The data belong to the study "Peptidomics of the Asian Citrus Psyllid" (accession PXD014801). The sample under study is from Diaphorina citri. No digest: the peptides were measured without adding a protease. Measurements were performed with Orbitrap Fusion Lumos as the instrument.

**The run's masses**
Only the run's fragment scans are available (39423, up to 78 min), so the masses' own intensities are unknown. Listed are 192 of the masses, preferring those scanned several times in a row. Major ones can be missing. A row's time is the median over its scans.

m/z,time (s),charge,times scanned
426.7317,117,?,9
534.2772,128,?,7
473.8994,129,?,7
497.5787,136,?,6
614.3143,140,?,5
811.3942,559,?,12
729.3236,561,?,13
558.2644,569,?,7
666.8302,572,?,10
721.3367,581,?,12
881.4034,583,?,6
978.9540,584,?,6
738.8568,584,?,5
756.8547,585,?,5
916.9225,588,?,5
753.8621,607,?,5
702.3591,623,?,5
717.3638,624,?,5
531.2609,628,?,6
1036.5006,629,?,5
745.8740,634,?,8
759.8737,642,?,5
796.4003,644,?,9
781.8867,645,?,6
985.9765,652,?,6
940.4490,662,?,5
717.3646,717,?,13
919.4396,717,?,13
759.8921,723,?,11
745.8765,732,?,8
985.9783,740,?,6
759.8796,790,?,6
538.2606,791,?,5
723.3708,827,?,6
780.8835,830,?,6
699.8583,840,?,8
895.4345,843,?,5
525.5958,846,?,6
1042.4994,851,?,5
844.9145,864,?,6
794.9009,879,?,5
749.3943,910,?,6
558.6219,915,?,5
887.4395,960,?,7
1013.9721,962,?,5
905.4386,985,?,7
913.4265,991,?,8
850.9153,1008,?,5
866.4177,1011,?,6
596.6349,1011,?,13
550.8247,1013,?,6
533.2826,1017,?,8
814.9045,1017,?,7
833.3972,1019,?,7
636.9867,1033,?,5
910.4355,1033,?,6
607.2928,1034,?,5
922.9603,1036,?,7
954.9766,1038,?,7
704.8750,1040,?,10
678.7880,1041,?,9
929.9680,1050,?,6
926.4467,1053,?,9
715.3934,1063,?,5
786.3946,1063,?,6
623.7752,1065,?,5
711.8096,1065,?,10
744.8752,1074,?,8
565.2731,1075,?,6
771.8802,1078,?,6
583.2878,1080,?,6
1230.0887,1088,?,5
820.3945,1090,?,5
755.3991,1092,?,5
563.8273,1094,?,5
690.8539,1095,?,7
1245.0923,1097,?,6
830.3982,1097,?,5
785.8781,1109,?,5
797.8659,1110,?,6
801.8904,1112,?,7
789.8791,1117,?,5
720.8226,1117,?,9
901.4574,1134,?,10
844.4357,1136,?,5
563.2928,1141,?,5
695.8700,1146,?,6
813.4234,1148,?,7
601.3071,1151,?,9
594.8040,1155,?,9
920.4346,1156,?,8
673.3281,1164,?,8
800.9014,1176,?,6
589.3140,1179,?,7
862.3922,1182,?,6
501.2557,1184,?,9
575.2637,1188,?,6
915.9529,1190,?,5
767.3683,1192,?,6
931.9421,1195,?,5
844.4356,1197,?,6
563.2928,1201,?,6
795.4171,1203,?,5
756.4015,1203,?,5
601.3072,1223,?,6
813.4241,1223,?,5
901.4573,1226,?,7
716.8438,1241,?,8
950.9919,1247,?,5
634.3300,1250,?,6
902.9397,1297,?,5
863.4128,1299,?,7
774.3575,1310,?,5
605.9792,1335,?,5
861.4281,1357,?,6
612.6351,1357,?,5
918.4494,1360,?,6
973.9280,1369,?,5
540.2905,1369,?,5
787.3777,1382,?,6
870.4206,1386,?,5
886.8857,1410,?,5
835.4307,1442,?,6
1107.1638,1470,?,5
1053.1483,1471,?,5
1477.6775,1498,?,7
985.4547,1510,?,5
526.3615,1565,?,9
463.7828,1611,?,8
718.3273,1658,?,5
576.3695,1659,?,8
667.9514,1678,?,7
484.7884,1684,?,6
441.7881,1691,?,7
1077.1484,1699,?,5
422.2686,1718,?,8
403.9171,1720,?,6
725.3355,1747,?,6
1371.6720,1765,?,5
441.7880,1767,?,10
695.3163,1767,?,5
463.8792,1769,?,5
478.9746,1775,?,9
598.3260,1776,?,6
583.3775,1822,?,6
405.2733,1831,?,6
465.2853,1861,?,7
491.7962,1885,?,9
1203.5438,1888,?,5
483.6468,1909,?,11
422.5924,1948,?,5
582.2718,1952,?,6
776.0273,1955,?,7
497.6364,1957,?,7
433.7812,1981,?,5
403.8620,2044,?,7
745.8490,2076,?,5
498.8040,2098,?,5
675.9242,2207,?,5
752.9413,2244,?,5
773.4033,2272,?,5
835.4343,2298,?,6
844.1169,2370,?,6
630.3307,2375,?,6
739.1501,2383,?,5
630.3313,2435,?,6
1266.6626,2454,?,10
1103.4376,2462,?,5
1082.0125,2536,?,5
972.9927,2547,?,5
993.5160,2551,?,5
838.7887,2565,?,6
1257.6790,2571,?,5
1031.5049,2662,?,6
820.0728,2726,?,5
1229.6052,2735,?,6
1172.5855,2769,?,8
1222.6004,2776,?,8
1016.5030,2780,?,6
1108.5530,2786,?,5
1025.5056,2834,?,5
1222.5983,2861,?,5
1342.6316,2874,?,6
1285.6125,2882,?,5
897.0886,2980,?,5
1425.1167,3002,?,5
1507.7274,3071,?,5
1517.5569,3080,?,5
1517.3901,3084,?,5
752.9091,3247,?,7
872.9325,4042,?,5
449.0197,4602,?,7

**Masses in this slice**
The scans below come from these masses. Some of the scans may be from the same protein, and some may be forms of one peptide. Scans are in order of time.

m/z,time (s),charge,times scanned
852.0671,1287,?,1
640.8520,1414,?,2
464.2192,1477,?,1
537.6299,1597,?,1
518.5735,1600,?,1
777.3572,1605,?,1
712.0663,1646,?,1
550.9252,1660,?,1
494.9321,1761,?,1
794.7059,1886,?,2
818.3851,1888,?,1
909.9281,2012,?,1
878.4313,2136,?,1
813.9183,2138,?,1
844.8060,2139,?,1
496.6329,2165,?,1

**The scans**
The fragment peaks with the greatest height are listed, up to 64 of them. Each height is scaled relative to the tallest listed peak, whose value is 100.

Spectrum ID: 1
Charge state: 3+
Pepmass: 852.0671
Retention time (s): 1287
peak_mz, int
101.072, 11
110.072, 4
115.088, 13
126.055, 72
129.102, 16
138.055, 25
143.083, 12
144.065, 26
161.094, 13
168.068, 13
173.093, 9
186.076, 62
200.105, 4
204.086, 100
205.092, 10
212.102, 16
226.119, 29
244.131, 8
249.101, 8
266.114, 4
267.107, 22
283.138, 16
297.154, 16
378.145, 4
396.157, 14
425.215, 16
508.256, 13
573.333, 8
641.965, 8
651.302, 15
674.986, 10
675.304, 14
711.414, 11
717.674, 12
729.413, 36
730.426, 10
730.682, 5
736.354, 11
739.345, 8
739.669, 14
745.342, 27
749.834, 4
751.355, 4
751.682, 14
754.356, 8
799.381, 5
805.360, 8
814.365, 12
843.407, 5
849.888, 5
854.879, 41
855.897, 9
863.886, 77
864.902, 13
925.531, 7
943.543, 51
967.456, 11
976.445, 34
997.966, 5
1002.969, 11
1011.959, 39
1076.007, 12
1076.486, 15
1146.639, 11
Explained peaks:
161.094  y2 +AA
267.107  b2 +EH
396.157  b3 +E
749.834  b12 2+
814.365  b13 2+ +E
863.886  b14 2+ +V
976.445  b16 2+ +PQ
1011.959  b17 2+ +A
1076.007  b18 2+ +Q
143.083  y2-H2O
249.101  b2-H2O
378.145  b3-H2O
805.360  b13-H2O 2+
854.879  b14-H2O 2+
967.456  b16-H2O 2+
1002.969  b17-H2O 2+
226.119  internal-TAA-H2O
244.131  internal-TAA
297.154  internal-PQA
425.215  internal-PQAQ
101.072  Q immonium
110.072  H immonium
Proposed sequence: EHEHELEEKEHAEVPQAQTAAAA (prob. 90%)
From: Uncharacterized protein LOC103511341 (LOC103511341, A0A1S3D4K2)

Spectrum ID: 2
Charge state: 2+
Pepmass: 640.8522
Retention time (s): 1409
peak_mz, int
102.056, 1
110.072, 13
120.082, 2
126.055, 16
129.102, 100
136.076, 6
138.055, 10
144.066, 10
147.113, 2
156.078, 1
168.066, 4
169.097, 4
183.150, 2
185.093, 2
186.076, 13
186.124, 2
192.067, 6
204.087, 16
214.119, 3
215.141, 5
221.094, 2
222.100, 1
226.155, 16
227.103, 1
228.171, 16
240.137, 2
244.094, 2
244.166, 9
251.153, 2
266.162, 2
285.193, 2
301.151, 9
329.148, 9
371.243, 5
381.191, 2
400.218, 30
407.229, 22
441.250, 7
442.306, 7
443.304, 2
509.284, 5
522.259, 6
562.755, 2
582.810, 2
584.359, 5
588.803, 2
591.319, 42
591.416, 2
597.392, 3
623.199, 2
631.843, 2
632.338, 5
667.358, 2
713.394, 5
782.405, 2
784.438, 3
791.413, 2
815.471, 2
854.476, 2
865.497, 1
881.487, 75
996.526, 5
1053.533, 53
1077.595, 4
Explained peaks:
215.141  y2 +PV
371.243  y3 +R
584.359  y5 +NV
713.394  y6 +E
784.438  y7 +A
881.487  y8 +P
441.250  y8 2+
996.526  y9 +D
1053.533  y10 +G
591.319  y11 2+ +K
228.171  b2 +VK
285.193  b3 +G
400.218  b4 +D
582.810  y11-NH3 2+
631.843  precursor-H2O 2+
632.338  precursor-NH3 2+
169.097  internal-PA
186.124  internal-KG
214.119  internal-NV
244.094  internal-EN
301.151  internal-KGD
667.358  internal-PAENVR
102.056  E immonium
Proposed sequence: VKGDPAENVRPV (prob. 99%)
From: Dormancy-associated protein 2-like isoform X1 (LOC103515838, A0A1S3DC73)

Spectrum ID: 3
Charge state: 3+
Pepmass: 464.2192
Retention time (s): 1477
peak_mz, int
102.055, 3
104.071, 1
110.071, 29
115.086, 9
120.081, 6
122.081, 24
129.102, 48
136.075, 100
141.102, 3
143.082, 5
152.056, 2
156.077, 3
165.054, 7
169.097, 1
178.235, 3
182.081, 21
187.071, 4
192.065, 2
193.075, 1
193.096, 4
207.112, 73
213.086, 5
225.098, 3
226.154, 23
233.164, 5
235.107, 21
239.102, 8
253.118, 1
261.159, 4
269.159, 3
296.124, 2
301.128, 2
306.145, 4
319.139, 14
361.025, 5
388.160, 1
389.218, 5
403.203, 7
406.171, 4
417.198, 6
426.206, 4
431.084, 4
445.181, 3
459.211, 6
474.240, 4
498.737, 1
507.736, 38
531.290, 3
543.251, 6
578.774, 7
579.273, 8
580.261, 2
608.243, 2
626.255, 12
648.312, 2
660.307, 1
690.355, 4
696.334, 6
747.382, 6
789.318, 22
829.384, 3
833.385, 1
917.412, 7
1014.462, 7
Explained peaks:
182.081  y1 +Y
319.139  y2 +H
406.171  y3 +S
626.255  y5 +YG
789.318  y6 +Y
917.412  y7 +K
459.211  y7 2+
1014.462  y8 +P
507.736  y8 2+
543.251  y9 2+ +A
578.774  y10 2+ +A
660.307  y11 2+ +Y
235.107  b2 +AY
306.145  b3 +A
301.128  y2-H2O
388.160  y3-H2O
445.181  y4-H2O
608.243  y5-H2O
747.382  b7-H2O
207.112  a2
115.086  internal-AA-CO
141.102  internal-AP-CO
143.082  internal-AA
169.097  internal-AP
225.098  internal-SH
226.154  internal-PK
389.218  internal-PKY
696.334  internal-PKYYGS
110.071  H immonium
136.075  Y immonium
579.273  y10 2+ iso1
Proposed sequence: AYAAPKYYGSHY (prob. 99%)
From: RNA-binding protein 14-like (LOC103514029, A0A3Q0J847)

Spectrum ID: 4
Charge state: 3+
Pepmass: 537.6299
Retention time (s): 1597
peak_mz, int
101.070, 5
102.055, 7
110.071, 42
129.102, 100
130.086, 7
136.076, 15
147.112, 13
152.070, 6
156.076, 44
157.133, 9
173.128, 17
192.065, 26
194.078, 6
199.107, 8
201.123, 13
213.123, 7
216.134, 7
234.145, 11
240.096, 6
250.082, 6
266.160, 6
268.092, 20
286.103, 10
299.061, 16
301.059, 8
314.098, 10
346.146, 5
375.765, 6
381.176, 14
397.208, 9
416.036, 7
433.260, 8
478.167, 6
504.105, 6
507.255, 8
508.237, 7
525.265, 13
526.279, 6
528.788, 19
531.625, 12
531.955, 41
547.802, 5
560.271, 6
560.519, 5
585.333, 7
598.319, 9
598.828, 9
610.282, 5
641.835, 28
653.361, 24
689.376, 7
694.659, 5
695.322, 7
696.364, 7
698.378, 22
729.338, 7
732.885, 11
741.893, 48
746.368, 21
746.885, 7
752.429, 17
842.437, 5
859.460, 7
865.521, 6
Explained peaks:
147.112  y1 +K
234.145  y2 +S
397.208  y3 +Y
199.107  y3 2+
525.265  y4 +Q
653.361  y5 +K
752.429  y6 +V
865.521  y7 +L
433.260  y7 2+
598.319  y10 2+ +TND
641.835  y11 2+ +S
698.378  y12 2+ +L
741.893  y13 2+ +S
216.134  b2 +KS
746.368  b7
859.460  b8 +L
689.376  b12 2+
732.885  b13 2+ +S
129.102  y1-H2O
130.086  y1-NH3
507.255  y4-H2O
508.237  y4-NH3
729.338  b7-NH3
531.625  precursor-H2O 3+
531.955  precursor-NH3 3+
173.128  internal-SL-CO
201.123  internal-SL
101.070  Q immonium
136.076  Y immonium
Proposed sequence: KSLSTNDLVKQYSK (prob. 99%)
From: Citrate synthase (LOC103505689, A0A1S3CUV0)

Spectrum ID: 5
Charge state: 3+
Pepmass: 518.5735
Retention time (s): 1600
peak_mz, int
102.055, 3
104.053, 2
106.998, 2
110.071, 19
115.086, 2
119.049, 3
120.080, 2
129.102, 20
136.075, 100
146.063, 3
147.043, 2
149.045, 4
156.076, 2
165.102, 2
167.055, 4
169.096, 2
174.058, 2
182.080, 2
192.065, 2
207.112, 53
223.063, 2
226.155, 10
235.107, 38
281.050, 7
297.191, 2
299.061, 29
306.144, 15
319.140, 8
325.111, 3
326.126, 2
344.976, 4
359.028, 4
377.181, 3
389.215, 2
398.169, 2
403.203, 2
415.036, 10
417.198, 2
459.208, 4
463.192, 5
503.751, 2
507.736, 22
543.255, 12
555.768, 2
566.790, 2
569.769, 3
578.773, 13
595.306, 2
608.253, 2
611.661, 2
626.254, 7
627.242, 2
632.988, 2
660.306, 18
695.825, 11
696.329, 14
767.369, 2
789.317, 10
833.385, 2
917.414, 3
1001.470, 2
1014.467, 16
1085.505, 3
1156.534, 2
Against scan 3, this peptide measures about 163.06 Da heavier. Recurring here: that scan's y6, y7, y7 2+, y8, y8 2+, y9 2+, y10 2+ and y11 2+. Moved by the same mass: scan 3's b2 to 398.169 (b3 here).
Explained peaks:
182.080  y1 +Y
319.140  y2 +H
463.192  y4 +GS
626.254  y5 +Y
789.317  y6 +Y
917.414  y7 +K
459.208  y7 2+
1014.467  y8 +P
507.736  y8 2+
1085.505  y9 +A
543.255  y9 2+
1156.534  y10 +A
578.773  y10 2+
660.306  y11 2+ +Y
695.825  y12 2+ +A
235.107  b2 +YA
398.169  b3 +Y
569.769  y10-H2O 2+
207.112  a2
169.096  internal-AP
226.155  internal-PK
297.191  internal-APK
306.144  internal-AYA
377.181  internal-AYAA
389.215  internal-PKY
696.329  internal-PKYYGS
110.071  H immonium
136.075  Y immonium
Proposed sequence: YAYAAPKYYGSHY (prob. 99%)
From: RNA-binding protein 14-like (LOC103514029, A0A3Q0J847)

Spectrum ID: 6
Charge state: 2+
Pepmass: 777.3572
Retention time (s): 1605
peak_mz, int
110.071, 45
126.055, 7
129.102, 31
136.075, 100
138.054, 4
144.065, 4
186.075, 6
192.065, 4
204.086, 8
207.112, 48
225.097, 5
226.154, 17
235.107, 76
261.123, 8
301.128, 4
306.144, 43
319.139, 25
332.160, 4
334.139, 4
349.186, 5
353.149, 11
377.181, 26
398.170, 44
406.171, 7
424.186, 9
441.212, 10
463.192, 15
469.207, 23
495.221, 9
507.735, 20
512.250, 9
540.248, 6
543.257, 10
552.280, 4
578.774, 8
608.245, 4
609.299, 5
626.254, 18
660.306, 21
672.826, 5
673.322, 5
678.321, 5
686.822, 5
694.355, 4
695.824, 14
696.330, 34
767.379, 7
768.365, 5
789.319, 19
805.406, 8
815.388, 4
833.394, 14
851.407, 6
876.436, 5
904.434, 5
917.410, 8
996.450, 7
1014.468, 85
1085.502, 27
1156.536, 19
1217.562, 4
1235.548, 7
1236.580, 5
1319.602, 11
Same neutral mass as scan 5, in a different charge state and at about the same time. Recurring here: that scan's y8, y8 2+, y9, y9 2+, y10, y10 2+, y11 2+ and y12 2+.
Explained peaks:
319.139  y2 +HY
406.171  y3 +S
463.192  y4 +G
626.254  y5 +Y
789.319  y6 +Y
917.410  y7 +K
1014.468  y8 +P
507.735  y8 2+
1085.502  y9 +A
543.257  y9 2+
1156.536  y10 +A
578.774  y10 2+
1319.602  y11 +Y
660.306  y11 2+
695.824  y12 2+ +A
235.107  b2 +YA
398.170  b3 +Y
469.207  b4 +A
540.248  b5 +A
686.822  b12 2+
301.128  y2-H2O
608.245  y5-H2O
996.450  y8-H2O
1217.562  b11-H2O
207.112  a2
441.212  a4
512.250  a5
225.097  internal-SH
226.154  internal-PK
306.144  internal-AYA
377.181  internal-AYAA
552.280  internal-PKYY
609.299  internal-PKYYG
696.330  internal-PKYYGS
110.071  H immonium
136.075  Y immonium
Proposed sequence: YAYAAPKYYGSHY (prob. 99%)
From: RNA-binding protein 14-like (LOC103514029, A0A3Q0J847)

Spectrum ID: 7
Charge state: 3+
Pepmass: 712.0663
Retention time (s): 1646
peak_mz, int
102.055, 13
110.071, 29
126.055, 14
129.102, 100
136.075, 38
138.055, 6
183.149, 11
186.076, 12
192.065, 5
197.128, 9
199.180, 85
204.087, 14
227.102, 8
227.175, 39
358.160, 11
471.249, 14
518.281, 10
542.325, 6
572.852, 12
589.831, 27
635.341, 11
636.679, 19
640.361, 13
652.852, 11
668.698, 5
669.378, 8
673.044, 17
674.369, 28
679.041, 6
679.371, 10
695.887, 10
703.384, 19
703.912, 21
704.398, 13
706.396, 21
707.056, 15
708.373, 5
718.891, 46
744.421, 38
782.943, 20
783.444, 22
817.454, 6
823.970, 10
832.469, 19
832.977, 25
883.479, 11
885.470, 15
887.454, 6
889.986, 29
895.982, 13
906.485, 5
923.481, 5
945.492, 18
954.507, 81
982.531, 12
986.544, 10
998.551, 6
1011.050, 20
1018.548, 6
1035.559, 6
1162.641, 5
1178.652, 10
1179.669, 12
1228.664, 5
Explained peaks:
744.421  y6
986.544  y8 +NK
1228.664  y10 +EL
718.891  y12 2+ +HA
782.943  y13 2+ +K
832.469  y14 2+ +V
889.986  y15 2+ +D
954.507  y16 2+ +E
1011.050  y17 2+ +L
674.369  y17 3+
227.175  b2 +LL
471.249  b4 +ED
1035.559  b9
518.281  b9 2+
695.887  b12 2+ +LNK
823.970  y14-NH3 2+
945.492  y16-H2O 2+
817.454  b7-H2O
199.180  a2
706.396  precursor-NH3 3+
358.160  internal-LED
102.055  E immonium
110.071  H immonium
783.444  y13 2+ iso1
832.977  y14 2+ iso1
Proposed sequence: LLEDVKHAELNKPRMNKV (prob. 99%)
From: Prohormone-2-like (LOC103508851, A0A3Q0IS93)

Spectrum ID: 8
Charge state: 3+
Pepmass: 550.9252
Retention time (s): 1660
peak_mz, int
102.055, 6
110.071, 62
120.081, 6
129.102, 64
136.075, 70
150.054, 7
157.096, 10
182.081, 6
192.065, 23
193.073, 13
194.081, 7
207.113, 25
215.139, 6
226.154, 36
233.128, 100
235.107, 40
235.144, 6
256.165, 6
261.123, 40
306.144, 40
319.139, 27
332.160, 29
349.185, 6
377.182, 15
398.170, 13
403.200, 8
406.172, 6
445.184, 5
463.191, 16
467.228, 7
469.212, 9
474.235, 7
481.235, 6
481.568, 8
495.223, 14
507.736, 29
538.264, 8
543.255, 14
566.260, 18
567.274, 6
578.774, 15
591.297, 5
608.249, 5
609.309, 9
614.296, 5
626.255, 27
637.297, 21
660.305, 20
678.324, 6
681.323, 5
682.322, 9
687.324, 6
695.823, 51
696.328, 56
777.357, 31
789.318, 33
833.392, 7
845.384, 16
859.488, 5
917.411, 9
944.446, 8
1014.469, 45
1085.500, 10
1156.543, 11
Against scan 6, the neutral mass is about 97.05 Da heavier. The peaks in common include that scan's y8, y8 2+, y9, y9 2+, y10, y10 2+, y11 2+ and y12 2+. Shifted by that mass: scan 6's b2 to 332.160 (b3 here), b3 to 495.223 (b4 here), b4 to 566.260 (b5 here), b5 to 637.297 (b6 here).
Explained peaks:
182.081  y1 +Y
319.139  y2 +H
406.172  y3 +S
463.191  y4 +G
626.255  y5 +Y
789.318  y6 +Y
917.411  y7 +K
1014.469  y8 +P
507.736  y8 2+
1085.500  y9 +A
543.255  y9 2+
1156.543  y10 +A
578.774  y10 2+
660.305  y11 2+ +Y
695.823  y12 2+ +A
777.357  y13 2+ +Y
261.123  b2 +PY
332.160  b3 +A
495.223  b4 +Y
566.260  b5 +A
637.297  b6 +A
445.184  y4-H2O
608.249  y5-H2O
614.296  b11-H2O 2+
233.128  a2
467.228  a4
538.264  a5
207.113  internal-YA-CO
226.154  internal-PK
235.107  internal-YA
306.144  internal-AYA
377.182  internal-AYAA
398.170  internal-YAY
403.200  internal-YAAP
110.071  H immonium
136.075  Y immonium
696.328  y12 2+ iso1
Proposed sequence: PYAYAAPKYYGSHY (prob. 99%)
From: RNA-binding protein 14-like (LOC103514029, A0A3Q0J847)

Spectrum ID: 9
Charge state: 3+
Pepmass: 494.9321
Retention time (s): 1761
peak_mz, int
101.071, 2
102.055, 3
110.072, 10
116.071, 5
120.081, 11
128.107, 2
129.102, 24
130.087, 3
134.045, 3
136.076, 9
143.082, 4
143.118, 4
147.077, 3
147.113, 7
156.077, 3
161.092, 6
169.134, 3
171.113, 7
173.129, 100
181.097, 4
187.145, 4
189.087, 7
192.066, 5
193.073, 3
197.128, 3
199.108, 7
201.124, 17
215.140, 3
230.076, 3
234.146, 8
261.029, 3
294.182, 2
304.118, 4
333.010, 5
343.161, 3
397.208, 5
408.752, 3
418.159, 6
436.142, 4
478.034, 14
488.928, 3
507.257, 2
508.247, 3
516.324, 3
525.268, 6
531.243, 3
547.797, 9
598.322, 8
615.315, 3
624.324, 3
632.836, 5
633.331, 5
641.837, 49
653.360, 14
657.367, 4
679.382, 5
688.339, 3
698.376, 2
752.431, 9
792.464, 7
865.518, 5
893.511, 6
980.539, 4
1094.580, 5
Against scan 4, the neutral mass is about 128.09 Da lighter. The peaks in common include scan 4's y3 2+, y4, y5, y6, y7, y10 2+, y11 2+ and y12 2+.
Explained peaks:
147.113  y1 +K
234.146  y2 +S
397.208  y3 +Y
199.108  y3 2+
525.268  y4 +Q
653.360  y5 +K
752.431  y6 +V
865.518  y7 +L
980.539  y8 +D
1094.580  y9 +N
547.797  y9 2+
598.322  y10 2+ +T
641.837  y11 2+ +S
698.376  y12 2+ +L
201.124  b2 +SL
129.102  y1-H2O
130.087  y1-NH3
507.257  y4-H2O
632.836  y11-H2O 2+
173.129  a2
488.928  precursor-H2O 3+
161.092  internal-ST-CO
189.087  internal-ST
230.076  internal-ND
343.161  internal-NDL
418.159  internal-STND
101.071  Q immonium
136.076  Y immonium
Proposed sequence: SLSTNDLVKQYSK (prob. 99%)
From: Citrate synthase (LOC103505689, A0A1S3CUV0)

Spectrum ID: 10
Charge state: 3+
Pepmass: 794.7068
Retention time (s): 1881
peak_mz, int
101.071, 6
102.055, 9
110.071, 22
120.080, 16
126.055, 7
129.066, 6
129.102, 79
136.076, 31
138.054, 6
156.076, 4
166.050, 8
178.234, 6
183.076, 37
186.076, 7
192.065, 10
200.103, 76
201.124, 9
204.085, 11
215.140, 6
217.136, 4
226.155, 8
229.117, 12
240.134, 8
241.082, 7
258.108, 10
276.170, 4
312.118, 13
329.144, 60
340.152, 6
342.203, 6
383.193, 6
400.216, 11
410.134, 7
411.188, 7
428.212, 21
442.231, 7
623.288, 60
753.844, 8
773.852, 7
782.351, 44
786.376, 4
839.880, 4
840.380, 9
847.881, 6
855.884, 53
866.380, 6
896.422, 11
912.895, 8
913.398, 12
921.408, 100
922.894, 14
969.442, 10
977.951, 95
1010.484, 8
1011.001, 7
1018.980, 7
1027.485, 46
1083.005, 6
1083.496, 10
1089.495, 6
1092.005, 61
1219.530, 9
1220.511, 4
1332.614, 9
Explained peaks:
623.288  y5
866.380  y8 +AGD
753.844  y13 2+
782.351  y14 2+ +G
855.884  y15 2+ +F
921.408  y16 2+ +M
977.951  y17 2+ +I
1027.485  y18 2+ +V
1092.005  y19 2+ +E
200.103  b2 +AQ
329.144  b3 +E
428.212  b4 +V
912.895  y16-NH3 2+
969.442  y17-NH3 2+
1018.980  y18-NH3 2+
1083.005  y19-H2O 2+
1083.496  y19-NH3 2+
183.076  b2-NH3
312.118  b3-NH3
411.188  b4-NH3
400.216  a4
129.066  internal-AG
201.124  internal-EV-CO
229.117  internal-EV
258.108  internal-QE
342.203  internal-EVI
101.071  Q immonium
102.055  E immonium
120.080  F immonium
136.076  Y immonium
913.398  y16-NH3 2+ iso1
Proposed sequence: AQEVIMFGNQQNRAGDGRNNY (prob. 90%)
From: Prohormone-2-like (LOC103508851, A0A3Q0IS93)

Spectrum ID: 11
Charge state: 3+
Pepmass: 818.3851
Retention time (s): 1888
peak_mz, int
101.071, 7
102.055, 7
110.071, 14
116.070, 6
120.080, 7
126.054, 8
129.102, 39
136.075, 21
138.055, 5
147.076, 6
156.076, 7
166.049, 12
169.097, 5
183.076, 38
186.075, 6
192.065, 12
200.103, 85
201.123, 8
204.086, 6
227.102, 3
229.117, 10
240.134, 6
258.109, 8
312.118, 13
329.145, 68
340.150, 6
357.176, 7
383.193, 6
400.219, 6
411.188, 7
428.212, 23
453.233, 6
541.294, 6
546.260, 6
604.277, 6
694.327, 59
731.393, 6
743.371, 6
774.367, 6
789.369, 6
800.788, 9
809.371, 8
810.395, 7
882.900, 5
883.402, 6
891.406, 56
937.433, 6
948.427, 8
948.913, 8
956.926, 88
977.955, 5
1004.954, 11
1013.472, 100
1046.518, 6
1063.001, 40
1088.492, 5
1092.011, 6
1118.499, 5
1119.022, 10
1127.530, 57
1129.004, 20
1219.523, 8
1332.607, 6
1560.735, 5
Against scan 10, this peptide measures about 71.03 Da heavier. Shared peaks include scan 10's b2, b3 and b4. Moved by the same mass, divided by the ion's charge: that scan's y5 to 694.327 (y6 here), y13 2+ to 789.369 (y14 2+ here), y15 2+ to 891.406 (y16 2+ here), y16 2+ to 956.926 (y17 2+ here), y17 2+ to 1013.472 (y18 2+ here).
Explained peaks:
694.327  y6
604.277  y11 2+
789.369  y14 2+ +NQQ
891.406  y16 2+ +FG
956.926  y17 2+ +M
1013.472  y18 2+ +I
1063.001  y19 2+ +V
1127.530  y20 2+ +E
200.103  b2 +AQ
329.145  b3 +E
428.212  b4 +V
541.294  b5 +I
882.900  y16-NH3 2+
1004.954  y18-NH3 2+
1119.022  y20-NH3 2+
183.076  b2-NH3
312.118  b3-NH3
411.188  b4-NH3
977.955  b18-H2O 2+
1092.011  b20-H2O 2+
400.219  a4
201.123  internal-EV-CO
229.117  internal-EV
258.109  internal-QE
357.176  internal-QEV
101.071  Q immonium
102.055  E immonium
120.080  F immonium
136.075  Y immonium
883.402  y16-NH3 2+ iso1
Proposed sequence: AQEVIMFGNQQNRAGDGRNNYA (prob. 90%)
From: Prohormone-2-like (LOC103508851, A0A3Q0IS93)

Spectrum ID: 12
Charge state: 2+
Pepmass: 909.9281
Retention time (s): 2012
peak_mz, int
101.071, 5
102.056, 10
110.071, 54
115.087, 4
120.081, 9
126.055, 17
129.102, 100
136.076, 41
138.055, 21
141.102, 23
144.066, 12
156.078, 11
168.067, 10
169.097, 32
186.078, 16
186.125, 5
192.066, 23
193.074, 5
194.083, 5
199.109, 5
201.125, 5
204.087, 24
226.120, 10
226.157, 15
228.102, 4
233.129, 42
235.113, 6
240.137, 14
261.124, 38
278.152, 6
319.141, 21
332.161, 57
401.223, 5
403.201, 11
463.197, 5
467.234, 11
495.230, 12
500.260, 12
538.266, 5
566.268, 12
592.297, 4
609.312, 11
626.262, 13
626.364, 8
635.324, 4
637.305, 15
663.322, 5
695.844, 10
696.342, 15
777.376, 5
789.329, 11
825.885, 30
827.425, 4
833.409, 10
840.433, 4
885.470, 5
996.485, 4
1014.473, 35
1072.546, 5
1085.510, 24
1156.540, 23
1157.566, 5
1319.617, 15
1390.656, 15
Against scan 8, this peptide measures about 168.09 Da heavier. The peaks in common include that scan's y2, y4, y5, y6, y8, y9 and y10. Moved by the same mass: that scan's b3 to 500.260 (b5 here), b4 to 663.322 (b6 here).
Explained peaks:
319.141  y2 +HY
463.197  y4 +GS
626.262  y5 +Y
789.329  y6 +Y
1014.473  y8 +PK
1085.510  y9 +A
1156.540  y10 +A
1319.617  y11 +Y
1390.656  y12 +A
695.844  y12 2+
777.376  y13 2+ +Y
825.885  y14 2+ +P
169.097  b2 +PA
500.260  b5 +PYA
663.322  b6 +Y
141.102  a2
635.324  a6
240.137  internal-AAP
332.161  internal-APY
403.201  internal-APYA
495.230  internal-PYAY
566.268  internal-PYAYA
609.312  internal-PKYYG
637.305  internal-PYAYAA
696.342  internal-PKYYGS
110.071  H immonium
136.076  Y immonium
Proposed sequence: PAPYAYAAPKYYGSHY (prob. 99%)
From: RNA-binding protein 14-like (LOC103514029, A0A3Q0J847)

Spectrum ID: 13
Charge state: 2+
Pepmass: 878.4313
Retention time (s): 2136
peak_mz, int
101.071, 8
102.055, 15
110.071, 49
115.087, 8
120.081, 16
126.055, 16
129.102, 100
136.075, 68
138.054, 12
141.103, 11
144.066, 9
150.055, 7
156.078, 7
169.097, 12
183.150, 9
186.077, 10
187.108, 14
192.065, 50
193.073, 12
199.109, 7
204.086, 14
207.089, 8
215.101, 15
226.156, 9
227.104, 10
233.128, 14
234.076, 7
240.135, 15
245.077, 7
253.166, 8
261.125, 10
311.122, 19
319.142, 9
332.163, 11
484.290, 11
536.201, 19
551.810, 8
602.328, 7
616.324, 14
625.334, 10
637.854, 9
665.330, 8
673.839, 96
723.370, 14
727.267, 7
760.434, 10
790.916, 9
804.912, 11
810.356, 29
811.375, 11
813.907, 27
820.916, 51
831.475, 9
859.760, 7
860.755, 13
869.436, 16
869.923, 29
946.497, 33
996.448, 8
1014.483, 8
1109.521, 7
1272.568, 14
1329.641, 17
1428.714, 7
Explained peaks:
311.122  y2 +YE
810.356  y6
1109.521  y9 +IAD
1272.568  y10 +Y
820.916  y13 2+ +VIR
215.101  b2 +DV
484.290  b4 +IR
760.434  b6 +YI
831.475  b7 +A
946.497  b8 +D
551.810  b9 2+ +R
616.324  b10 2+ +E
673.839  b11 2+ +D
723.370  b12 2+ +V
804.912  b13 2+ +Y
1329.641  b11-NH3
665.330  b11-NH3 2+
1428.714  b12-NH3
187.108  a2
869.436  precursor-H2O 2+
869.923  precursor-NH3 2+
245.077  internal-ED
102.055  E immonium
136.075  Y immonium
Proposed sequence: DVIRYIADREDVYE (prob. 99%)
From: Acyl carrier protein (LOC103524065, A0A1S3DTN0)

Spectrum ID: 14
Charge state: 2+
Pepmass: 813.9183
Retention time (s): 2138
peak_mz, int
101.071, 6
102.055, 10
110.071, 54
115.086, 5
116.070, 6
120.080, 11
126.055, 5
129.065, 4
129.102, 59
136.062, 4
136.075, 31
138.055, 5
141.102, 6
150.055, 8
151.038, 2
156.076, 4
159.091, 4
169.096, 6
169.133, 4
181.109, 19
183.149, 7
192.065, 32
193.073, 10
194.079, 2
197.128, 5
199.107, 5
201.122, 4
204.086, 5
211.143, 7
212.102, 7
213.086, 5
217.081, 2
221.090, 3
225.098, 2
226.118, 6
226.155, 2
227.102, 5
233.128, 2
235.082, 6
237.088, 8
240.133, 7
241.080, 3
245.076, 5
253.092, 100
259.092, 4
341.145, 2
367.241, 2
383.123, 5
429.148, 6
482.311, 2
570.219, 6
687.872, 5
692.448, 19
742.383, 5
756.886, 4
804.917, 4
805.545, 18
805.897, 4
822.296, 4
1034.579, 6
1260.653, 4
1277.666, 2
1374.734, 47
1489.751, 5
Explained peaks:
116.070  y1 +P
482.311  y4 +RPI
692.448  y6 +PI
805.545  y7 +L
1034.579  y9 +ND
1277.666  y11 +NE
1374.734  y12 +P
687.872  y12 2+
1489.751  y13 +D
253.092  b2 +HD
822.296  b7
211.143  y2-H2O
1260.653  y11-NH3
235.082  b2-H2O
225.098  a2
804.917  precursor-H2O 2+
212.102  internal-PN
213.086  internal-DP
341.145  internal-PNE
367.241  internal-PIR
102.055  E immonium
110.071  H immonium
Proposed sequence: HDPNENDLPIRPIP (prob. 99%)
From: Uncharacterized protein LOC103510411 isoform X1 (LOC103510411, A0A1S4ED84)

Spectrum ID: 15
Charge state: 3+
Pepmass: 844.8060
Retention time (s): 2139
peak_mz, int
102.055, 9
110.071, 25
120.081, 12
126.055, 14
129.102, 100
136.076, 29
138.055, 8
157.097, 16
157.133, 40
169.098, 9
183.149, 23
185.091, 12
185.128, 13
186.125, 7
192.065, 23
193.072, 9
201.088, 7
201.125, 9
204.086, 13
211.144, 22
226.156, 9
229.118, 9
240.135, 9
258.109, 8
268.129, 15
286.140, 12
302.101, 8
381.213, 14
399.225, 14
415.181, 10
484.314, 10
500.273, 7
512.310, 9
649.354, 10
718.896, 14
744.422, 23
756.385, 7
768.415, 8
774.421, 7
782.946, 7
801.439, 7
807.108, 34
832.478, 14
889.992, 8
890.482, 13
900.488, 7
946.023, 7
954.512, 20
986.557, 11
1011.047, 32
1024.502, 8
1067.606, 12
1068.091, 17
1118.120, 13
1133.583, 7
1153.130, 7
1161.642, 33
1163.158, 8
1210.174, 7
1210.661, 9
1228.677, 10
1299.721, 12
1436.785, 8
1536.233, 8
Compared with scan 7, the neutral mass is about 398.22 Da heavier. The peaks in common include that scan's y8, y10, y12 2+, y13 2+, y14 2+, y15 2+, y16 2+ and y17 2+. Moved by the same mass, divided by the ion's charge: scan 7's y17 3+ to 807.108 (y21 3+ here).
Explained peaks:
744.422  y6
986.557  y8 +NK
1228.677  y10 +EL
1299.721  y11 +A
1436.785  y12 +H
718.896  y12 2+
782.946  y13 2+ +K
832.478  y14 2+ +V
889.992  y15 2+ +D
954.512  y16 2+ +E
1011.047  y17 2+ +L
1067.606  y18 2+ +L
1118.120  y19 2+ +T
1161.642  y20 2+ +S
1210.174  y21 2+ +P
807.108  y21 3+
211.144  b2 +LP
399.225  b4 +ST
512.310  b5 +L
1210.661  y10-H2O
774.421  y13-NH3 2+
1153.130  y20-NH3 2+
381.213  b4-H2O
183.149  a2
484.314  a5
268.129  internal-PST-H2O
286.140  internal-PST
102.055  E immonium
110.071  H immonium
Proposed sequence: LPSTLLEDVKHAELNKPRMNKV (prob. 99%)
From: Prohormone-2-like (LOC103508851, A0A3Q0IS93)

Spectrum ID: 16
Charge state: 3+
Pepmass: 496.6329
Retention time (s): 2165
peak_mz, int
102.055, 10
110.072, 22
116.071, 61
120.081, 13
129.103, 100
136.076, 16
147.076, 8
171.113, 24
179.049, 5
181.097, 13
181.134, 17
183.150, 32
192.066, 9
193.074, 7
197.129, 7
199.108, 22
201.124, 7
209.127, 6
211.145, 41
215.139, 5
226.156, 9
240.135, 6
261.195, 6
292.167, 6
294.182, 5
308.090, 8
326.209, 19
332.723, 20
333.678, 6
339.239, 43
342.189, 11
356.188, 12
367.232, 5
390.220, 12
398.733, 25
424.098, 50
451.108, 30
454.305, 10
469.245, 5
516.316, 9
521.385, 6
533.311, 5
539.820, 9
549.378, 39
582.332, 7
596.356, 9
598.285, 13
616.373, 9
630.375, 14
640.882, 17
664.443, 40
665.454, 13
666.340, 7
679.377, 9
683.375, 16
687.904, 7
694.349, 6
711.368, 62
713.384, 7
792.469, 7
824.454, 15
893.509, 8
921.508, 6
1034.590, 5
Explained peaks:
116.071  y1 +P
326.209  y3 +PI
454.305  y4 +K
664.443  y6 +PI
332.723  y6 2+
687.904  y12 2+
211.145  b2 +IP
339.239  b3 +K
582.332  b5 +EN
711.368  b6 +E
356.188  b6 2+
824.454  b7 +L
921.508  b8 +P
1034.590  b9 +I
630.375  b11 2+ +KP
694.349  b6-NH3
183.150  a2
683.375  a6
893.509  a8
469.245  internal-PKEN
549.378  internal-PIKPI
598.285  internal-PKENE
102.055  E immonium
Proposed sequence: IPKENELPIKPIP (prob. 99%)
From: Uncharacterized protein LOC103510411 isoform X1 (LOC103510411, A0A1S4ED84)

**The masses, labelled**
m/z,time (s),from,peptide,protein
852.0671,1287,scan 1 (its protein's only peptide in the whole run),EHEHELEEKEHAEVPQAQTAAAA,Uncharacterized protein LOC103511341 (A0A1S3D4K2) (rests on one peptide)
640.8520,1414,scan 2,VKGDPAENVRPV,Dormancy-associated protein 2-like isoform X1 (A0A1S3DC73)
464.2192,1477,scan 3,AYAAPKYYGSHY,RNA-binding protein 14-like (A0A3Q0J847)
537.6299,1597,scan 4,KSLSTNDLVKQYSK,Citrate synthase (A0A1S3CUV0)
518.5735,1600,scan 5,YAYAAPKYYGSHY,RNA-binding protein 14-like (A0A3Q0J847)
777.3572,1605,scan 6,YAYAAPKYYGSHY,RNA-binding protein 14-like (A0A3Q0J847)
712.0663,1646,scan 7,LLEDVKHAELNKPRMNKV,Prohormone-2-like (A0A3Q0IS93)
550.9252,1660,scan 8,PYAYAAPKYYGSHY,RNA-binding protein 14-like (A0A3Q0J847)
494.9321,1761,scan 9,SLSTNDLVKQYSK,Citrate synthase (A0A1S3CUV0)
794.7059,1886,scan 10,AQEVIMFGNQQNRAGDGRNNY,Prohormone-2-like (A0A3Q0IS93)
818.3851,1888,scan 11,AQEVIMFGNQQNRAGDGRNNYA,Prohormone-2-like (A0A3Q0IS93)
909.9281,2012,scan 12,PAPYAYAAPKYYGSHY,RNA-binding protein 14-like (A0A3Q0J847)
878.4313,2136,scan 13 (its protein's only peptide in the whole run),DVIRYIADREDVYE,Acyl carrier protein (A0A1S3DTN0) (rests on one peptide)
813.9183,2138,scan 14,HDPNENDLPIRPIP,Uncharacterized protein LOC103510411 isoform X1 (A0A1S4ED84)
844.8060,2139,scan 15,LPSTLLEDVKHAELNKPRMNKV,Prohormone-2-like (A0A3Q0IS93)
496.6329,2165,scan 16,IPKENELPIKPIP,Uncharacterized protein LOC103510411 isoform X1 (A0A1S4ED84)

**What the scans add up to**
- Scans 3, 5, 6, 8 and 12: 4 peptides of RNA-binding protein 14-like (LOC103514029, A0A3Q0J847). These scans cover residues 552-567 of its 567 residues.
- Scans 4 and 9: 2 peptides of Citrate synthase (LOC103505689, A0A1S3CUV0). These scans cover residues 450-463 of its 463 residues.
- Scans 7, 10, 11 and 15: 4 peptides of Prohormone-2-like (LOC103508851, A0A3Q0IS93). These scans cover residues 19-40 and 43-64 of its 292 residues.
- Scans 14 and 16: 2 peptides of Uncharacterized protein LOC103510411 isoform X1 (LOC103510411, A0A1S4ED84). These scans cover residues 145-157 and 161-174 of its 271 residues.